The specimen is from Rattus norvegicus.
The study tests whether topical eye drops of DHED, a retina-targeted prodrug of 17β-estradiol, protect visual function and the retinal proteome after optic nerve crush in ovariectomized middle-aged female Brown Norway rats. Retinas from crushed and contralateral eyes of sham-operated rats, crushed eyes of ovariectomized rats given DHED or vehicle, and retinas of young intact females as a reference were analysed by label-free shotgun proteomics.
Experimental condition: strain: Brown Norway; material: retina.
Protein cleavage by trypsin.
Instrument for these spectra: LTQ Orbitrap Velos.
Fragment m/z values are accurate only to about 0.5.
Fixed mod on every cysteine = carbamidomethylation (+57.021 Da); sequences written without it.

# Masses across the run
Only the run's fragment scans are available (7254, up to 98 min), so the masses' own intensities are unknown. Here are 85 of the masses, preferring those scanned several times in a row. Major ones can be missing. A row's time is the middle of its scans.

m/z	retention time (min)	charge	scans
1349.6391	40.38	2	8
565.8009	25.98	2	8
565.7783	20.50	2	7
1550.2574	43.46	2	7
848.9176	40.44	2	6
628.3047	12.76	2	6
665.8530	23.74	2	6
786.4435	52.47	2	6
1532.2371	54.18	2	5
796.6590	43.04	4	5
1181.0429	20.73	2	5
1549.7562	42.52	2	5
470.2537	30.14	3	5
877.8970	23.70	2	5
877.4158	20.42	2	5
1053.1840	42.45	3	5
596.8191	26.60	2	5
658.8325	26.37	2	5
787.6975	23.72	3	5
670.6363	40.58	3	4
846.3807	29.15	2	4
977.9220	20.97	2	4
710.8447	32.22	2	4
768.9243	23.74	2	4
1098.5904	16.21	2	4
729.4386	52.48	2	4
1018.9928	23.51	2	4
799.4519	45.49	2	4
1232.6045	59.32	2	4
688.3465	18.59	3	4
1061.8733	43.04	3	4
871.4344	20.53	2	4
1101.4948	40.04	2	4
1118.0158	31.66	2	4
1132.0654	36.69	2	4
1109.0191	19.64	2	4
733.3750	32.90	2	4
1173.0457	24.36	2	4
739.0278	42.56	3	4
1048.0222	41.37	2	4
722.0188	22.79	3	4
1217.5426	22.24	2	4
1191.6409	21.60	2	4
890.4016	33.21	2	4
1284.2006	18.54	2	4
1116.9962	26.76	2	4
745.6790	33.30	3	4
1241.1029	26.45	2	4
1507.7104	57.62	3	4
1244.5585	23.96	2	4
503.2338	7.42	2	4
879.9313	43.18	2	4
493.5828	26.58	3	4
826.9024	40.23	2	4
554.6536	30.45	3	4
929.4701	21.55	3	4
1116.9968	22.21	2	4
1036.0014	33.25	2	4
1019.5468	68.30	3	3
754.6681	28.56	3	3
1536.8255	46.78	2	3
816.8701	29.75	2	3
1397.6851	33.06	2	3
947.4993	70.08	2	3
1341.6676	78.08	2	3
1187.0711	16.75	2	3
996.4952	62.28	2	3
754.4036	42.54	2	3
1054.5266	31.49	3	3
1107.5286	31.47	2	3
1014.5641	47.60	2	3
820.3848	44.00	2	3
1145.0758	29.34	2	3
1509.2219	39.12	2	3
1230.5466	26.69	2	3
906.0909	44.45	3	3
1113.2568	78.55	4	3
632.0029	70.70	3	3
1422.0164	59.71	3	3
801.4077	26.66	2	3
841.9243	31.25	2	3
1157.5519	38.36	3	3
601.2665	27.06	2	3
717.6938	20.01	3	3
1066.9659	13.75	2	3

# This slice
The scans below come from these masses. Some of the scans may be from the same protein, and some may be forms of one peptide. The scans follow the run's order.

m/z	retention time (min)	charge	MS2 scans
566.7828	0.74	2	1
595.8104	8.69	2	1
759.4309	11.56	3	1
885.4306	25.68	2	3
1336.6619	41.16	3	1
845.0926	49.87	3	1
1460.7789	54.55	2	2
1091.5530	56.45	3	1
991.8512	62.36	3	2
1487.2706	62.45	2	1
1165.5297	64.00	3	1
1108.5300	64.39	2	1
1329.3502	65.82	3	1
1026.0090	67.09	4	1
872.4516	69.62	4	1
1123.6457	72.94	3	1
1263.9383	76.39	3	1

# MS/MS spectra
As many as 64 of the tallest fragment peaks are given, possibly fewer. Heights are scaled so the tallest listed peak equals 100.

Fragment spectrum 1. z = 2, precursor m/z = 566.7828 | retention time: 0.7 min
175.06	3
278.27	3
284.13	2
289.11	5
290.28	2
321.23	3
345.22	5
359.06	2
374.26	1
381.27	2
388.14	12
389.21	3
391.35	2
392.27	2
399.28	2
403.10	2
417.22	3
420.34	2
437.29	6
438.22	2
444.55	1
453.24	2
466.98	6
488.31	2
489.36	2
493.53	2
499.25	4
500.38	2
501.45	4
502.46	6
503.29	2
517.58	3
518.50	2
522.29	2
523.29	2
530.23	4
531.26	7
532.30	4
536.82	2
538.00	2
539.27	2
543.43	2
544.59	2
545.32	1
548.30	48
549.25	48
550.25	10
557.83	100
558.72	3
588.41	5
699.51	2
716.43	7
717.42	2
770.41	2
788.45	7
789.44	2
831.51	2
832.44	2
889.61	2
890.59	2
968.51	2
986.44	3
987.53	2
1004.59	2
Peptide call: EATDQSRPTK, very high
Fragment annotation: 345.22 is y3 | 399.28 is b4-H2O | 417.22 is b4 | 466.98 is y8++ | 501.45 is y4 | 502.46 is y9++ | 545.32 is b5 | 557.83 is precursor-H2O++ | 588.41 is y5 | 716.43 is y6 | 717.42 is y6 13C | 770.41 is b7-H2O | 788.45 is b7 | 789.44 is b7 13C | 831.51 is y7

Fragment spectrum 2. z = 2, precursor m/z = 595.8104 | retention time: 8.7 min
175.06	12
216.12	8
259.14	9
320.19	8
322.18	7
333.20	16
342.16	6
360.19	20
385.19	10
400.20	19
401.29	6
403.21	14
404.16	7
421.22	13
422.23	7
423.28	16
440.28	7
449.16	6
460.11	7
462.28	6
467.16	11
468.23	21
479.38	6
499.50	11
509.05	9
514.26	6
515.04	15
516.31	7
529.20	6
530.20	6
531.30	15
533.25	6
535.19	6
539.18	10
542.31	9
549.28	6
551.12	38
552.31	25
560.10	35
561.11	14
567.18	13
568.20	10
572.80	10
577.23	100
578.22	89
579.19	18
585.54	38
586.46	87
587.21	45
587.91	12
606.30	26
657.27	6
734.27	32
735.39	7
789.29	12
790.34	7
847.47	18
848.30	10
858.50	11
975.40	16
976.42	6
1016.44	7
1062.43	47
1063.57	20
Peptide call: KSQLQGSESAR, very high
Fragment annotation: 175.06 is y1 | 216.12 is b2 | 333.20 is y3 | 440.28 is b4-NH3 | 462.28 is y4 | 479.38 is y9-H2O++ | 531.30 is y5-H2O | 549.28 is y5 | 585.54 is b5 | 586.46 is precursor-H2O++ | 606.30 is y6 | 734.27 is y7 | 735.39 is y7 13C | 847.47 is y8 | 848.30 is y8 13C | 858.50 is b8 | 975.40 is y9 | 976.42 is y9 13C | 1016.44 is b10 | 1062.43 is y10 | 1063.57 is y10 13C

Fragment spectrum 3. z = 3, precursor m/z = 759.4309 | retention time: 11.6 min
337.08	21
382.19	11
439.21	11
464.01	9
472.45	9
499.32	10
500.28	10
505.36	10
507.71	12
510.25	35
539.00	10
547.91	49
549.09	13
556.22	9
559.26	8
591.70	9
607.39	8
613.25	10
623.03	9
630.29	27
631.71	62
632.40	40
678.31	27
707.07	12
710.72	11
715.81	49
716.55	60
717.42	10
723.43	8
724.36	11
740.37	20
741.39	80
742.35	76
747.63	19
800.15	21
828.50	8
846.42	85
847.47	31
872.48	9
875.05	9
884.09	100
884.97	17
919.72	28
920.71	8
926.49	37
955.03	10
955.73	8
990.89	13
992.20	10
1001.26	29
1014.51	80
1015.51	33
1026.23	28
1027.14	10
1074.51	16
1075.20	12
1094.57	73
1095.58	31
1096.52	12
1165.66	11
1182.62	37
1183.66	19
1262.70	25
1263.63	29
Peptide call: KPAAAAPAPAPAPAPAPAKPKEEK, very high
Fragment annotation: 439.21 is b5 | 472.45 is b11++ | 507.71 is b12++ | 510.25 is b6 | 556.22 is b13++ | 591.70 is b14++ | 607.39 is b7 | 613.25 is y5-NH3 or y19+++ | 630.29 is y5 | 631.71 is y12++ | 678.31 is b8 | 715.81 is y14++ | 724.36 is b17++ | 740.37 is y6-H2O | 741.39 is y6-NH3 | 800.15 is y16++ | 828.50 is b10-H2O | 846.42 is b10 | 847.47 is b10 13C | 872.48 is b20++ | 875.05 is y18-H2O++ | 884.09 is y18++ | 919.72 is y19++ | 926.49 is y8 | 955.03 is y20++ | 992.20 is b22-H2O++ | 1001.26 is b22++ | 1014.51 is b12 | 1015.51 is b12 13C | 1026.23 is y22++ | 1074.51 is y23++ | 1094.57 is y10 | 1095.58 is y10 13C | 1165.66 is y11 | 1182.62 is b14 | 1183.66 is b14 13C | 1262.70 is y12

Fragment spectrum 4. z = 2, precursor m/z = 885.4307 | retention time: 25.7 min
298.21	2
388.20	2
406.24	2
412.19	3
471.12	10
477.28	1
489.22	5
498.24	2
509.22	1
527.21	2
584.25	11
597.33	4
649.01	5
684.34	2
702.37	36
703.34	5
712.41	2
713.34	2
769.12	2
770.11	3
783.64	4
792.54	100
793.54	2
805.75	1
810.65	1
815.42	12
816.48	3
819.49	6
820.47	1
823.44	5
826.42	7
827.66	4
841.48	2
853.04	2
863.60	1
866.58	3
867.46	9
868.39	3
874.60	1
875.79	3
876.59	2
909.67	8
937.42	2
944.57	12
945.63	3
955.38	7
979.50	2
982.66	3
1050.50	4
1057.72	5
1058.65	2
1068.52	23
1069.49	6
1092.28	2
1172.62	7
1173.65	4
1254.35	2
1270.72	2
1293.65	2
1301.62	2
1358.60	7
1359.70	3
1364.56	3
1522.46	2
Peptide call: DAPGAGEDIELPQAGTTK, very high
Fragment annotation: 388.20 is y4-H2O | 406.24 is y4 | 412.19 is b5 | 477.28 is y5 | 702.37 is y7 | 703.34 is y7 13C | 792.54 is y16++ | 815.42 is y8 | 816.48 is y8 13C | 826.42 is b9 | 937.42 is b10-H2O | 944.57 is y9 | 945.63 is y9 13C | 955.38 is b10 | 1050.50 is b11-H2O | 1057.72 is y10 | 1058.65 is y10 13C | 1068.52 is b11 | 1069.49 is b11 13C | 1172.62 is y11 | 1173.65 is y11 13C | 1293.65 is b13 | 1301.62 is y12 | 1358.60 is y13 | 1359.70 is y13 13C | 1364.56 is b14

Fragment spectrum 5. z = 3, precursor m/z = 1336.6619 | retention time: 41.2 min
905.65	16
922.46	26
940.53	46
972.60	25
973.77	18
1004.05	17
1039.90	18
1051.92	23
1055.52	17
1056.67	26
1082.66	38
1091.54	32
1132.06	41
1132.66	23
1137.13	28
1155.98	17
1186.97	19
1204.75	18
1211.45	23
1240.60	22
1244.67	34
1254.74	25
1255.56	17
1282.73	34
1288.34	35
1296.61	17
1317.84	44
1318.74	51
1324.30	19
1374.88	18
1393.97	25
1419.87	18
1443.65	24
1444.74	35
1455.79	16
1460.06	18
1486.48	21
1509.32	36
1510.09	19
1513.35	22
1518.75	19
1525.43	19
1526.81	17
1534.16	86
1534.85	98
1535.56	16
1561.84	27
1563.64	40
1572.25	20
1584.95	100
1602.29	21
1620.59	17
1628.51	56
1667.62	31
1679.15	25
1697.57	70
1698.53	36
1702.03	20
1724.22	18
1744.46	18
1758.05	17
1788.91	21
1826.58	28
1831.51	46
Peptide call: LSLEGDHSTPPSAYGSVKPYTNFDAER[Deamidated]DALNIETAIK, very low; else LSLEGDHSTPPSAYGSVKPYTNFDAERDALN[Deamidated]IETAIK, very low
Fragment annotation (best match): 922.46 is b9-H2O or b26+++ | 940.53 is b9 | 972.60 is y9 | 973.77 is y9 13C | 1091.54 is y19++ | 1132.06 is y31+++ | 1155.98 is y20++ | 1244.67 is y11 | 1282.73 is b24++ | 1288.34 is b36+++ | 1444.74 is y13 | 1455.79 is b14 | 1486.48 is y27++ | 1518.75 is b28++ | 1534.85 is y28++ | 1667.62 is b31++ | 1697.57 is y31++ | 1724.22 is b32++ | 1788.91 is b33++

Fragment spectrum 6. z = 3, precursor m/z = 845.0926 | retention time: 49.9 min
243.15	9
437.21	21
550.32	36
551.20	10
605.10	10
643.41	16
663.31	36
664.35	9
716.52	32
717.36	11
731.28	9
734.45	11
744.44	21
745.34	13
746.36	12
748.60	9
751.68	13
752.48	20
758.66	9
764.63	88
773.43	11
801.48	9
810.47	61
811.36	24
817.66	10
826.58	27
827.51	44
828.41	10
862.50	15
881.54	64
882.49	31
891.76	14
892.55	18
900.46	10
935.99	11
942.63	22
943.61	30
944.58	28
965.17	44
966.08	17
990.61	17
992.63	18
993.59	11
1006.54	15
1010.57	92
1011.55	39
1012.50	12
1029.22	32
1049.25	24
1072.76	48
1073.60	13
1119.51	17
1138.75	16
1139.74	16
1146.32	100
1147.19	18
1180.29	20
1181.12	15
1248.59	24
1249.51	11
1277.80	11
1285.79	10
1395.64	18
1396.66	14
Peptide call: IEFSKEQQEEFKEAFLLFDR, very high
Fragment annotation: 243.15 is b2 | 437.21 is y3 | 550.32 is y4 | 551.20 is y4 13C | 643.41 is y10++ | 663.31 is y5 | 664.35 is y5 13C | 734.45 is b6 | 764.63 is y18+++ | 810.47 is y6 | 811.36 is y6 13C | 862.50 is b7 or b14++ | 881.54 is y7 | 882.49 is y7 13C | 900.46 is y14++ | 935.99 is b15++ | 965.17 is y15++ | 990.61 is b8 | 992.63 is b16++ or y8-H2O | 1010.57 is y8 | 1011.55 is y8 13C | 1029.22 is y16++ | 1049.25 is b17++ | 1072.76 is y17++ | 1119.51 is b9 | 1138.75 is y9 | 1146.32 is y18++ | 1180.29 is b19++ | 1248.59 is b10 | 1249.51 is b10 13C | 1285.79 is y10 | 1395.64 is b11 | 1396.66 is b11 13C

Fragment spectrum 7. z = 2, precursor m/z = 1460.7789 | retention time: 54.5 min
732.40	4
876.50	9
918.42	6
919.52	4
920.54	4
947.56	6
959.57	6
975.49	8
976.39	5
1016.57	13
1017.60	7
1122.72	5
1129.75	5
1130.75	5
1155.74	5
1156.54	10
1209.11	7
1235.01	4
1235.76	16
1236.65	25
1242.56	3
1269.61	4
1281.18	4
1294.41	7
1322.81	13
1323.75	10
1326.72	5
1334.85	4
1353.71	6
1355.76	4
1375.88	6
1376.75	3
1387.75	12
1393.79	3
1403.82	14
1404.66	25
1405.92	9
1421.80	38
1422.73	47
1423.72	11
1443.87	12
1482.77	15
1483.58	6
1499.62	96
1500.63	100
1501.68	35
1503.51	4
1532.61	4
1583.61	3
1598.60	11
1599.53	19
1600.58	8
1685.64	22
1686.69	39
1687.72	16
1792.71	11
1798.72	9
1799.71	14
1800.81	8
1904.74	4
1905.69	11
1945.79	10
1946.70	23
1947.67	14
Peptide call: GLYGIKEDVFLSVPCILGQNGISDVVK, very high
Fragment annotation: 876.50 is b8 | 947.56 is a9 | 959.57 is y9 | 975.49 is b9 | 976.39 is b9 13C | 1016.57 is y10 | 1017.60 is y10 13C | 1122.72 is b10 | 1129.75 is y11 | 1209.11 is y22++ | 1235.76 is b11 | 1242.56 is y12 | 1294.41 is y24++ | 1322.81 is b12 | 1323.75 is b12 13C | 1375.88 is y25++ | 1387.75 is b26++ | 1393.79 is a13 | 1403.82 is b13-H2O | 1404.66 is b13-NH3 | 1421.80 is b13 | 1482.77 is y14-NH3 | 1483.58 is y14-NH3 13C | 1499.62 is y14 | 1598.60 is y15 | 1685.64 is y16 | 1798.72 is y17 | 1945.79 is y18

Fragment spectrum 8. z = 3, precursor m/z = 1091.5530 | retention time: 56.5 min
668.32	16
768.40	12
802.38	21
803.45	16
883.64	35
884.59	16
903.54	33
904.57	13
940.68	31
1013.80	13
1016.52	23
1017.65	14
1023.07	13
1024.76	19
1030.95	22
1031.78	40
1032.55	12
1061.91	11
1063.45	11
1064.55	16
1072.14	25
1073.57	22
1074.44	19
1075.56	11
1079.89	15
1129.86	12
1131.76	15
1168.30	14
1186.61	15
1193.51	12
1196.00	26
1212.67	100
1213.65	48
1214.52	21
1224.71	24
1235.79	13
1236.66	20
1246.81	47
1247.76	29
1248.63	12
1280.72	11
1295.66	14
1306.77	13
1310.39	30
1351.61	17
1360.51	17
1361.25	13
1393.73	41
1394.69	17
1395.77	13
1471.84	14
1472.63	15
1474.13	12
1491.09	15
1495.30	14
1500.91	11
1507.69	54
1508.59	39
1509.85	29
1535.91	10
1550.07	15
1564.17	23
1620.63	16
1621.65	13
Peptide call: KKEPVGEDESIPEDVLNFDDLTADTLAALK, very high
Fragment annotation: 768.40 is b7 | 802.38 is y8 | 883.64 is b16++ or b8 | 903.54 is y9 | 904.57 is y9 13C | 940.68 is b17++ | 1016.52 is y10 | 1017.65 is y10 13C | 1030.95 is y19++ | 1131.76 is y11 | 1196.00 is y22++ | 1212.67 is b11 | 1213.65 is b11 13C | 1246.81 is y12 | 1247.76 is y12 13C | 1393.73 is y13 | 1394.69 is y13 13C | 1471.84 is b27++ | 1507.69 is y14 | 1508.59 is y14 13C

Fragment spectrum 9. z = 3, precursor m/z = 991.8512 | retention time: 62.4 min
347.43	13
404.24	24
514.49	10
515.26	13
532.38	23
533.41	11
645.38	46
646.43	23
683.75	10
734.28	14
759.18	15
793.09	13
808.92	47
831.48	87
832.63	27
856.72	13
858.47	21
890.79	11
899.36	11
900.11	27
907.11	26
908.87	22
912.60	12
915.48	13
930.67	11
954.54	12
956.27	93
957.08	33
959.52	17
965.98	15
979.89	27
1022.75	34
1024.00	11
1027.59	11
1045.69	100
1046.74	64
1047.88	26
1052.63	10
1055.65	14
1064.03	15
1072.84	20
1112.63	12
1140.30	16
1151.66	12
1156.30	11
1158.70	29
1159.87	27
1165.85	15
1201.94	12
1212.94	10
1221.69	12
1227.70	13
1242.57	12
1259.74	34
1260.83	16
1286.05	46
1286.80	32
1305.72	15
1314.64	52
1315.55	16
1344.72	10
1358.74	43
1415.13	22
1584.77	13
Peptide call: MLLADQGQSWKEEVVTIDVWLQGSLK, very high
Fragment annotation: 404.24 is y4 | 515.26 is y5-NH3 | 532.38 is y5 | 533.41 is y5 13C | 645.38 is y6 | 646.43 is y6 13C | 759.18 is b13++ | 831.48 is y7 | 832.63 is y7 13C | 908.87 is b16++ | 912.60 is y8-H2O | 930.67 is y8 | 956.27 is b17-H2O++ | 1022.75 is b18++ | 1027.59 is y9-H2O | 1045.69 is y9 | 1046.74 is y9 13C | 1112.63 is b10-H2O | 1151.66 is y20++ | 1156.30 is b20-H2O++ | 1158.70 is y10 | 1159.87 is y10 13C | 1221.69 is b21++ | 1259.74 is y11 | 1260.83 is y11 13C | 1286.05 is b22++ | 1314.64 is b23++ | 1358.74 is y12

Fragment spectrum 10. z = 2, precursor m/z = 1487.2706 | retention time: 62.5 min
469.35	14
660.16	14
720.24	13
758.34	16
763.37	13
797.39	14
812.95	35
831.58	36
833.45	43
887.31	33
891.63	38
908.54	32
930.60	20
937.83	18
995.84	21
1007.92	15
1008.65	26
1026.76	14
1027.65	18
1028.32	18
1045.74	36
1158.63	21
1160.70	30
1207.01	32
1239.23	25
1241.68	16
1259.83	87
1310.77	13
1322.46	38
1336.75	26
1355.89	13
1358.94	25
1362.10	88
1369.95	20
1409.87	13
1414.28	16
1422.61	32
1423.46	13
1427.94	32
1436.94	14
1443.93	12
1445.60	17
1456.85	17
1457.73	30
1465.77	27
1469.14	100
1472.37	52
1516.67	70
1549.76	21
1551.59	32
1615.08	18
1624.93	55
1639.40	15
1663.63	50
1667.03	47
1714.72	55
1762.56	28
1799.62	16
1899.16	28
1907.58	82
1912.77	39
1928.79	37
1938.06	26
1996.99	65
The same neutral mass as scan 9, at another charge and at about the same time. Recurring here: that scan's b16++, y7, y8, y9, y10, y11 and y12.
Peptide call: MLLADQGQSWKEEVVTIDVWLQGSLK, high
Fragment annotation: 831.58 is y7 | 908.54 is b16++ | 930.60 is y8 | 1027.65 is y9-H2O | 1045.74 is y9 | 1158.63 is y10 | 1241.68 is b11-NH3 or y11-H2O | 1259.83 is y11 | 1358.94 is y12 | 1414.28 is b25++ | 1457.73 is y13 | 1516.67 is b13 | 1714.72 is b15 | 1928.79 is b17

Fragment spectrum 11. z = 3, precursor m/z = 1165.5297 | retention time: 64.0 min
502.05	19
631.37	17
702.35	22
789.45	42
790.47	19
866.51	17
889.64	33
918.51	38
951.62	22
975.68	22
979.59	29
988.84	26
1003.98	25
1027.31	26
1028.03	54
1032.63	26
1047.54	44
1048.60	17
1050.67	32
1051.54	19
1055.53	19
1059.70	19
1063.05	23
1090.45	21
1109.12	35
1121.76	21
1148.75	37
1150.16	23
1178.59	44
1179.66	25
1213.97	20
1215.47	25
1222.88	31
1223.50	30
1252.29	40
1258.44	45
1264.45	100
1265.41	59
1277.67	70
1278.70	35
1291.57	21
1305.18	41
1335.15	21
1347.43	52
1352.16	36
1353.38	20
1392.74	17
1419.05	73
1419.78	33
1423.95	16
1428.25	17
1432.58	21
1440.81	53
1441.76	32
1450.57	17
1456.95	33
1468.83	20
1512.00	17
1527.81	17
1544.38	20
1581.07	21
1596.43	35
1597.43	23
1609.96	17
Peptide call: EFIFSELLANLYSCGDQN[Deamidated]TLMEESAEQAQR, low; else EFIFSELLANLYSCGDQ[Deamidated]NTLMEESAEQAQR, very low; else EFIFSELLAN[Deamidated]LYSCGDQNTLMEESAEQAQR, very low
Fragment annotation (best match): 631.37 is y5 | 702.35 is y6 | 789.45 is y7 | 790.47 is y7 13C | 866.51 is b7 | 918.51 is y8 | 951.62 is a8 | 975.68 is y17-H2O++ | 979.59 is b8 | 1028.03 is y18++ | 1032.63 is b9-H2O | 1047.54 is y9 | 1048.60 is y9 13C | 1050.67 is b9 | 1051.54 is b9 13C | 1150.16 is b20-H2O++ | 1178.59 is y10 | 1179.66 is y10 13C | 1222.88 is y21++ | 1258.44 is y22++ | 1277.67 is b11 | 1278.70 is b11 13C | 1291.57 is y11 | 1392.74 is y12 | 1432.58 is b25++ | 1440.81 is b12 | 1441.76 is b12 13C | 1527.81 is b13 | 1544.38 is y27-H2O++ | 1609.96 is y28++

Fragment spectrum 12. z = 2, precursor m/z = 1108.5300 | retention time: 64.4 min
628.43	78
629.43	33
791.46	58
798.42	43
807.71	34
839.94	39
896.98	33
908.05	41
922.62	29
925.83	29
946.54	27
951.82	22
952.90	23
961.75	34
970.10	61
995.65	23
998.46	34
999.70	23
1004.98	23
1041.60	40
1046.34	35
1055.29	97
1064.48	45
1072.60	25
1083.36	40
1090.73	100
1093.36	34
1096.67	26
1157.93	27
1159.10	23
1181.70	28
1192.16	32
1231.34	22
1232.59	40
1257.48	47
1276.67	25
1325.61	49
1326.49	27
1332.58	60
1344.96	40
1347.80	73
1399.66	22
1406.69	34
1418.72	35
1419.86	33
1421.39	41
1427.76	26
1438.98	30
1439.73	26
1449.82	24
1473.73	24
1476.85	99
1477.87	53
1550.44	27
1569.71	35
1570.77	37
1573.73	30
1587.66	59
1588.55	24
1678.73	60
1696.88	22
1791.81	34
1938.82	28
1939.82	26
Peptide call: DLYAN[Deamidated]TVLSGGTTMYPGIADR, very low; else DLYANTVLSGGTTMYPGIADR via the M+1 peak, very low
Fragment annotation (best match): 628.43 is y6 | 629.43 is y6 13C | 791.46 is y7 | 922.62 is y8 | 1181.70 is y11 | 1276.67 is b13-H2O | 1325.61 is y13 | 1326.49 is y13 13C | 1438.98 is y14 | 1570.77 is b15-H2O

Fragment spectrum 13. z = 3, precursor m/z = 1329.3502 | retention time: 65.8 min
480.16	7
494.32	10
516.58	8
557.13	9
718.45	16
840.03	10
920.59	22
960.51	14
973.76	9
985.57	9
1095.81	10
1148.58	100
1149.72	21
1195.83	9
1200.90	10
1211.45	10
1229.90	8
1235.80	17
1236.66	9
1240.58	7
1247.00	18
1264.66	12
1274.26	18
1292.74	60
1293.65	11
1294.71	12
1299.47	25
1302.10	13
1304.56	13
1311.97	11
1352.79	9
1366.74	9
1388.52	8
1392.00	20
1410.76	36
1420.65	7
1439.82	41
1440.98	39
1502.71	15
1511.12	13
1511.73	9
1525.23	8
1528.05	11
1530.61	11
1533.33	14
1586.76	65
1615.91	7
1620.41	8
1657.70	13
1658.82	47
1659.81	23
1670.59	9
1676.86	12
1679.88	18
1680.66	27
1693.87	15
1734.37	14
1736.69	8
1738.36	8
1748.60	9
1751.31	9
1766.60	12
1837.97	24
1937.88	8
Peptide call: ILTSANTLYQVIANR[Deamidated]PALLDCAFFGSPMPTIEWFK, very low; else ILTSANTLYQVIAN[Deamidated]RPALLDCAFFGSPMPTIEWFK, very low
Fragment annotation (best match): 480.16 is y3 | 920.59 is y7 | 960.51 is b9-NH3 | 1148.58 is y9 | 1149.72 is y9 13C | 1200.90 is b22++ | 1235.80 is y10 | 1236.66 is y10 13C | 1274.26 is b23++ | 1292.74 is y11 | 1293.65 is y11 13C | 1392.00 is y24++ | 1410.76 is b26-H2O++ | 1439.82 is y12 | 1440.98 is y12 13C | 1502.71 is b14 | 1586.76 is y13 | 1657.70 is y14 | 1680.66 is b31-H2O++ | 1693.87 is y29++ | 1751.31 is y30++ | 1837.97 is b33-H2O++

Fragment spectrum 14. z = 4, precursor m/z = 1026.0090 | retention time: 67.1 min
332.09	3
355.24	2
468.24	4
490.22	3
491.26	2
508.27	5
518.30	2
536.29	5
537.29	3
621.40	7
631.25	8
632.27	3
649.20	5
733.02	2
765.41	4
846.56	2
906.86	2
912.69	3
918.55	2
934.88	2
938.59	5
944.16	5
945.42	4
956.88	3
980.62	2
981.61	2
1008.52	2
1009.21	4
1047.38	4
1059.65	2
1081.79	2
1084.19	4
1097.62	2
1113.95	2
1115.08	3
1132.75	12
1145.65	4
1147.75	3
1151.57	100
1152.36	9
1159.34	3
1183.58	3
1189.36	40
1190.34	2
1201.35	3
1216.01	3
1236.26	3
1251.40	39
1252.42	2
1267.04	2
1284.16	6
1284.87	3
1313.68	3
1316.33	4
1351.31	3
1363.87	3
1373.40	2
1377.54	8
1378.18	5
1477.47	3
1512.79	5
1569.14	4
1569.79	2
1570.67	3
Peptide call: YSVWIGGSILASLSTFQQMWISKQEYDESGPSIVHR via the M+1 peak, low; else YSVWIGGSILASLSTFQ[Deamidated]QMWISKQEYDESGPSIVHR, very low; else YSVWIGGSILASLSTFQQ[Deamidated]MWISKQEYDESGPSIVHR, very low; else YSVWIGGSILASLSTFQQMWISKQ[Deamidated]EYDESGPSIVHR, very low
Fragment annotation (best match): 332.09 is b3-H2O | 518.30 is b4-H2O | 536.29 is b4 | 631.25 is b5-H2O | 632.27 is b5-H2O 13C | 649.20 is b5 | 765.41 is y7 | 945.42 is b9-H2O | 981.61 is y9 | 1081.79 is y18++ | 1147.75 is b11 | 1151.57 is y31+++ | 1189.36 is y32+++ | 1251.40 is y33+++ | 1477.47 is y25++ | 1512.79 is y26++

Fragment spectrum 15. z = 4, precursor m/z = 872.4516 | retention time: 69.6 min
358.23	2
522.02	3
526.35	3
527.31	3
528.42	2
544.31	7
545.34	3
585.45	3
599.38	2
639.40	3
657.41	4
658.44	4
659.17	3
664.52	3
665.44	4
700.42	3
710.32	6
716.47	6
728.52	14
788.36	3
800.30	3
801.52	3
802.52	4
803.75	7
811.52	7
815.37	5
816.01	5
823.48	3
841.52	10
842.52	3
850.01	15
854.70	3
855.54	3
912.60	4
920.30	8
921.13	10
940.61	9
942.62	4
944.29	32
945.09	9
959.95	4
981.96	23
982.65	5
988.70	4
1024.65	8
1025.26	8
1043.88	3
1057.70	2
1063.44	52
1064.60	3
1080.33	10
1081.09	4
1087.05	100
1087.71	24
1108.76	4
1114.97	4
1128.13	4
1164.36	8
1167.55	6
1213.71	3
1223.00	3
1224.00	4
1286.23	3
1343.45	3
Peptide call: DLADELALVDVIEDKLKGEMMDLQ[Deamidated]HGSLFLK, low; else DLADELALVDVIEDKLKGEMMDLQHGSLFLK via the M+1 peak, low
Fragment annotation (best match): 526.35 is b5-H2O | 544.31 is b5 | 545.34 is b5 13C | 639.40 is b6-H2O | 657.41 is b6 | 664.52 is y6 | 728.52 is b7 | 823.48 is b8-H2O | 841.52 is b8 | 842.52 is b8 13C | 850.01 is y22+++ | 940.61 is b9 | 944.29 is y25+++ | 981.96 is y26+++ | 988.70 is y17++ | 1025.26 is b19-H2O++ or y27+++ | 1063.44 is y28+++ | 1087.05 is y29+++

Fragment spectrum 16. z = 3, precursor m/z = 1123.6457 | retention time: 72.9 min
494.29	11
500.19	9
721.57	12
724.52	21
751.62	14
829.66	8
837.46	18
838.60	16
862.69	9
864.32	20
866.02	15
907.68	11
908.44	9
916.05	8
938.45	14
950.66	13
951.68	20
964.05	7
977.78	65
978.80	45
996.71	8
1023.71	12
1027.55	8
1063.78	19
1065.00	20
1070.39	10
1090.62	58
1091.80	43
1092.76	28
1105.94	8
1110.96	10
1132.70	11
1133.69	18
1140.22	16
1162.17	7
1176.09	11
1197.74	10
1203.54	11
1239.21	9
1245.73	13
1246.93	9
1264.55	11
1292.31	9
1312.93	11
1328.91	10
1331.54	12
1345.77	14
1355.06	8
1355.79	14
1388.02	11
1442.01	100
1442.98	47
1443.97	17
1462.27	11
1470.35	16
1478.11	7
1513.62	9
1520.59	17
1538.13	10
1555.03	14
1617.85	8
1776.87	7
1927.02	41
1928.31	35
Peptide call: LLPALQDLILPENQLAALPVLPSGLEFLDVR via the M+1 peak, high
Fragment annotation: 721.57 is y13++ | 751.62 is b7 | 907.68 is b17++ | 964.05 is b18++ | 977.78 is b9 | 978.80 is b9 13C | 1090.62 is b10 | 1091.80 is b10 13C | 1132.70 is y10 | 1239.21 is b24++ | 1245.73 is y11 | 1442.01 is y13 | 1442.98 is y13 13C | 1555.03 is y14 | 1927.02 is b18

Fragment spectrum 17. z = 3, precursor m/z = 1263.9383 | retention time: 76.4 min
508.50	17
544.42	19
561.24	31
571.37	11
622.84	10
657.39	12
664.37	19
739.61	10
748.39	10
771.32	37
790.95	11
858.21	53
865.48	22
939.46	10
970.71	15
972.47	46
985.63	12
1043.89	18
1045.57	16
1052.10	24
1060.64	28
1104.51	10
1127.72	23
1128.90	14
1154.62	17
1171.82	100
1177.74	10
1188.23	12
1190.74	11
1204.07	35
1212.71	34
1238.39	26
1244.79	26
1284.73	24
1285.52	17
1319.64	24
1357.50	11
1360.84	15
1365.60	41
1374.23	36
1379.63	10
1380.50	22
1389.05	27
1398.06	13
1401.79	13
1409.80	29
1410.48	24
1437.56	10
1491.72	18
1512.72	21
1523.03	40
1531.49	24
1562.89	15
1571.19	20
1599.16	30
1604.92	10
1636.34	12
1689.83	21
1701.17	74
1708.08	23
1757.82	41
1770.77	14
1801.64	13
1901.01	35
Peptide call: VVMLFNIENWHCEEVTFDEILQAYCFILEK, high
Fragment annotation: 972.47 is y7 | 1060.64 is b9 | 1154.62 is y9-NH3 or y27+++ | 1171.82 is y9 | 1188.23 is b19-H2O++ | 1204.07 is y19++ | 1244.79 is b20-H2O++ | 1284.73 is y10 | 1374.23 is b22++ | 1398.06 is y11 | 1409.80 is b23++ | 1571.19 is b25++ | 1701.17 is b27++ | 1757.82 is b28++ | 1901.01 is b15

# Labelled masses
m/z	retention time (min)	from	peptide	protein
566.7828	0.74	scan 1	EATDQSRPTK	Erich5
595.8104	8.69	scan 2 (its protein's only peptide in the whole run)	KSQLQGSESAR	Hdgfl2 (rests on one peptide)
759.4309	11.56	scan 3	KPAAAAPAPAPAPAPAPAKPKEEK	Myl1
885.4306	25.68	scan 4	DAPGAGEDIELPQAGTTK	Erich5
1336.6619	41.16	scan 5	LSLEGDHSTPPSAYGSVKPYTNFDAER[Deamidated]DALNIETAIK (only a guess)	Anxa2, if the peptide is right
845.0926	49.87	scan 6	IEFSKEQQEEFKEAFLLFDR	Myl1
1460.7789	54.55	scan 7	GLYGIKEDVFLSVPCILGQNGISDVVK	Ldha
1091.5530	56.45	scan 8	KKEPVGEDESIPEDVLNFDDLTADTLAALK	Sars1
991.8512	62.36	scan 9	MLLADQGQSWKEEVVTIDVWLQGSLK	Gstp1
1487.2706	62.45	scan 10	MLLADQGQSWKEEVVTIDVWLQGSLK	Gstp1
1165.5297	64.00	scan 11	EFIFSELLANLYSCGDQN[Deamidated]TLMEESAEQAQR (site uncertain)	Dnm1
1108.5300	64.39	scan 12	DLYAN[Deamidated]TVLSGGTTMYPGIADR (only a guess)	Actg1 (or a close relative), if the peptide is right
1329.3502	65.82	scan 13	ILTSANTLYQVIANR[Deamidated]PALLDCAFFGSPMPTIEWFK (only a guess)	Nrcam, if the peptide is right
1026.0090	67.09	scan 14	YSVWIGGSILASLSTFQQMWISKQEYDESGPSIVHR via the M+1 peak (modification uncertain)	Actg1 (or a close relative)
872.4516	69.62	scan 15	DLADELALVDVIEDKLKGEMMDLQ[Deamidated]HGSLFLK (uncertain)	Ldha
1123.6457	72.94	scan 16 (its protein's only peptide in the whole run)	LLPALQDLILPENQLAALPVLPSGLEFLDVR via the M+1 peak	Optc (rests on one peptide)
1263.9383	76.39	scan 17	VVMLFNIENWHCEEVTFDEILQAYCFILEK	Rlbp1

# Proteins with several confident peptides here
- Scans 1 and 4: 2 peptides of Glutamate-rich 5 (Erich5, F1M6T7). These scans cover residues 107-116 and 173-190 of its 380 residues.
- Scans 3 and 6: 2 peptides of Myosin light chain 1/3, skeletal muscle isoform (Myl1, P02600). These scans cover residues 9-32 and 40-59 of its 189 residues.
- Scans 7 and 15: 2 peptides of L-lactate dehydrogenase A chain (Ldha, P04642). These scans cover residues 43-73 and 279-305 of its 332 residues.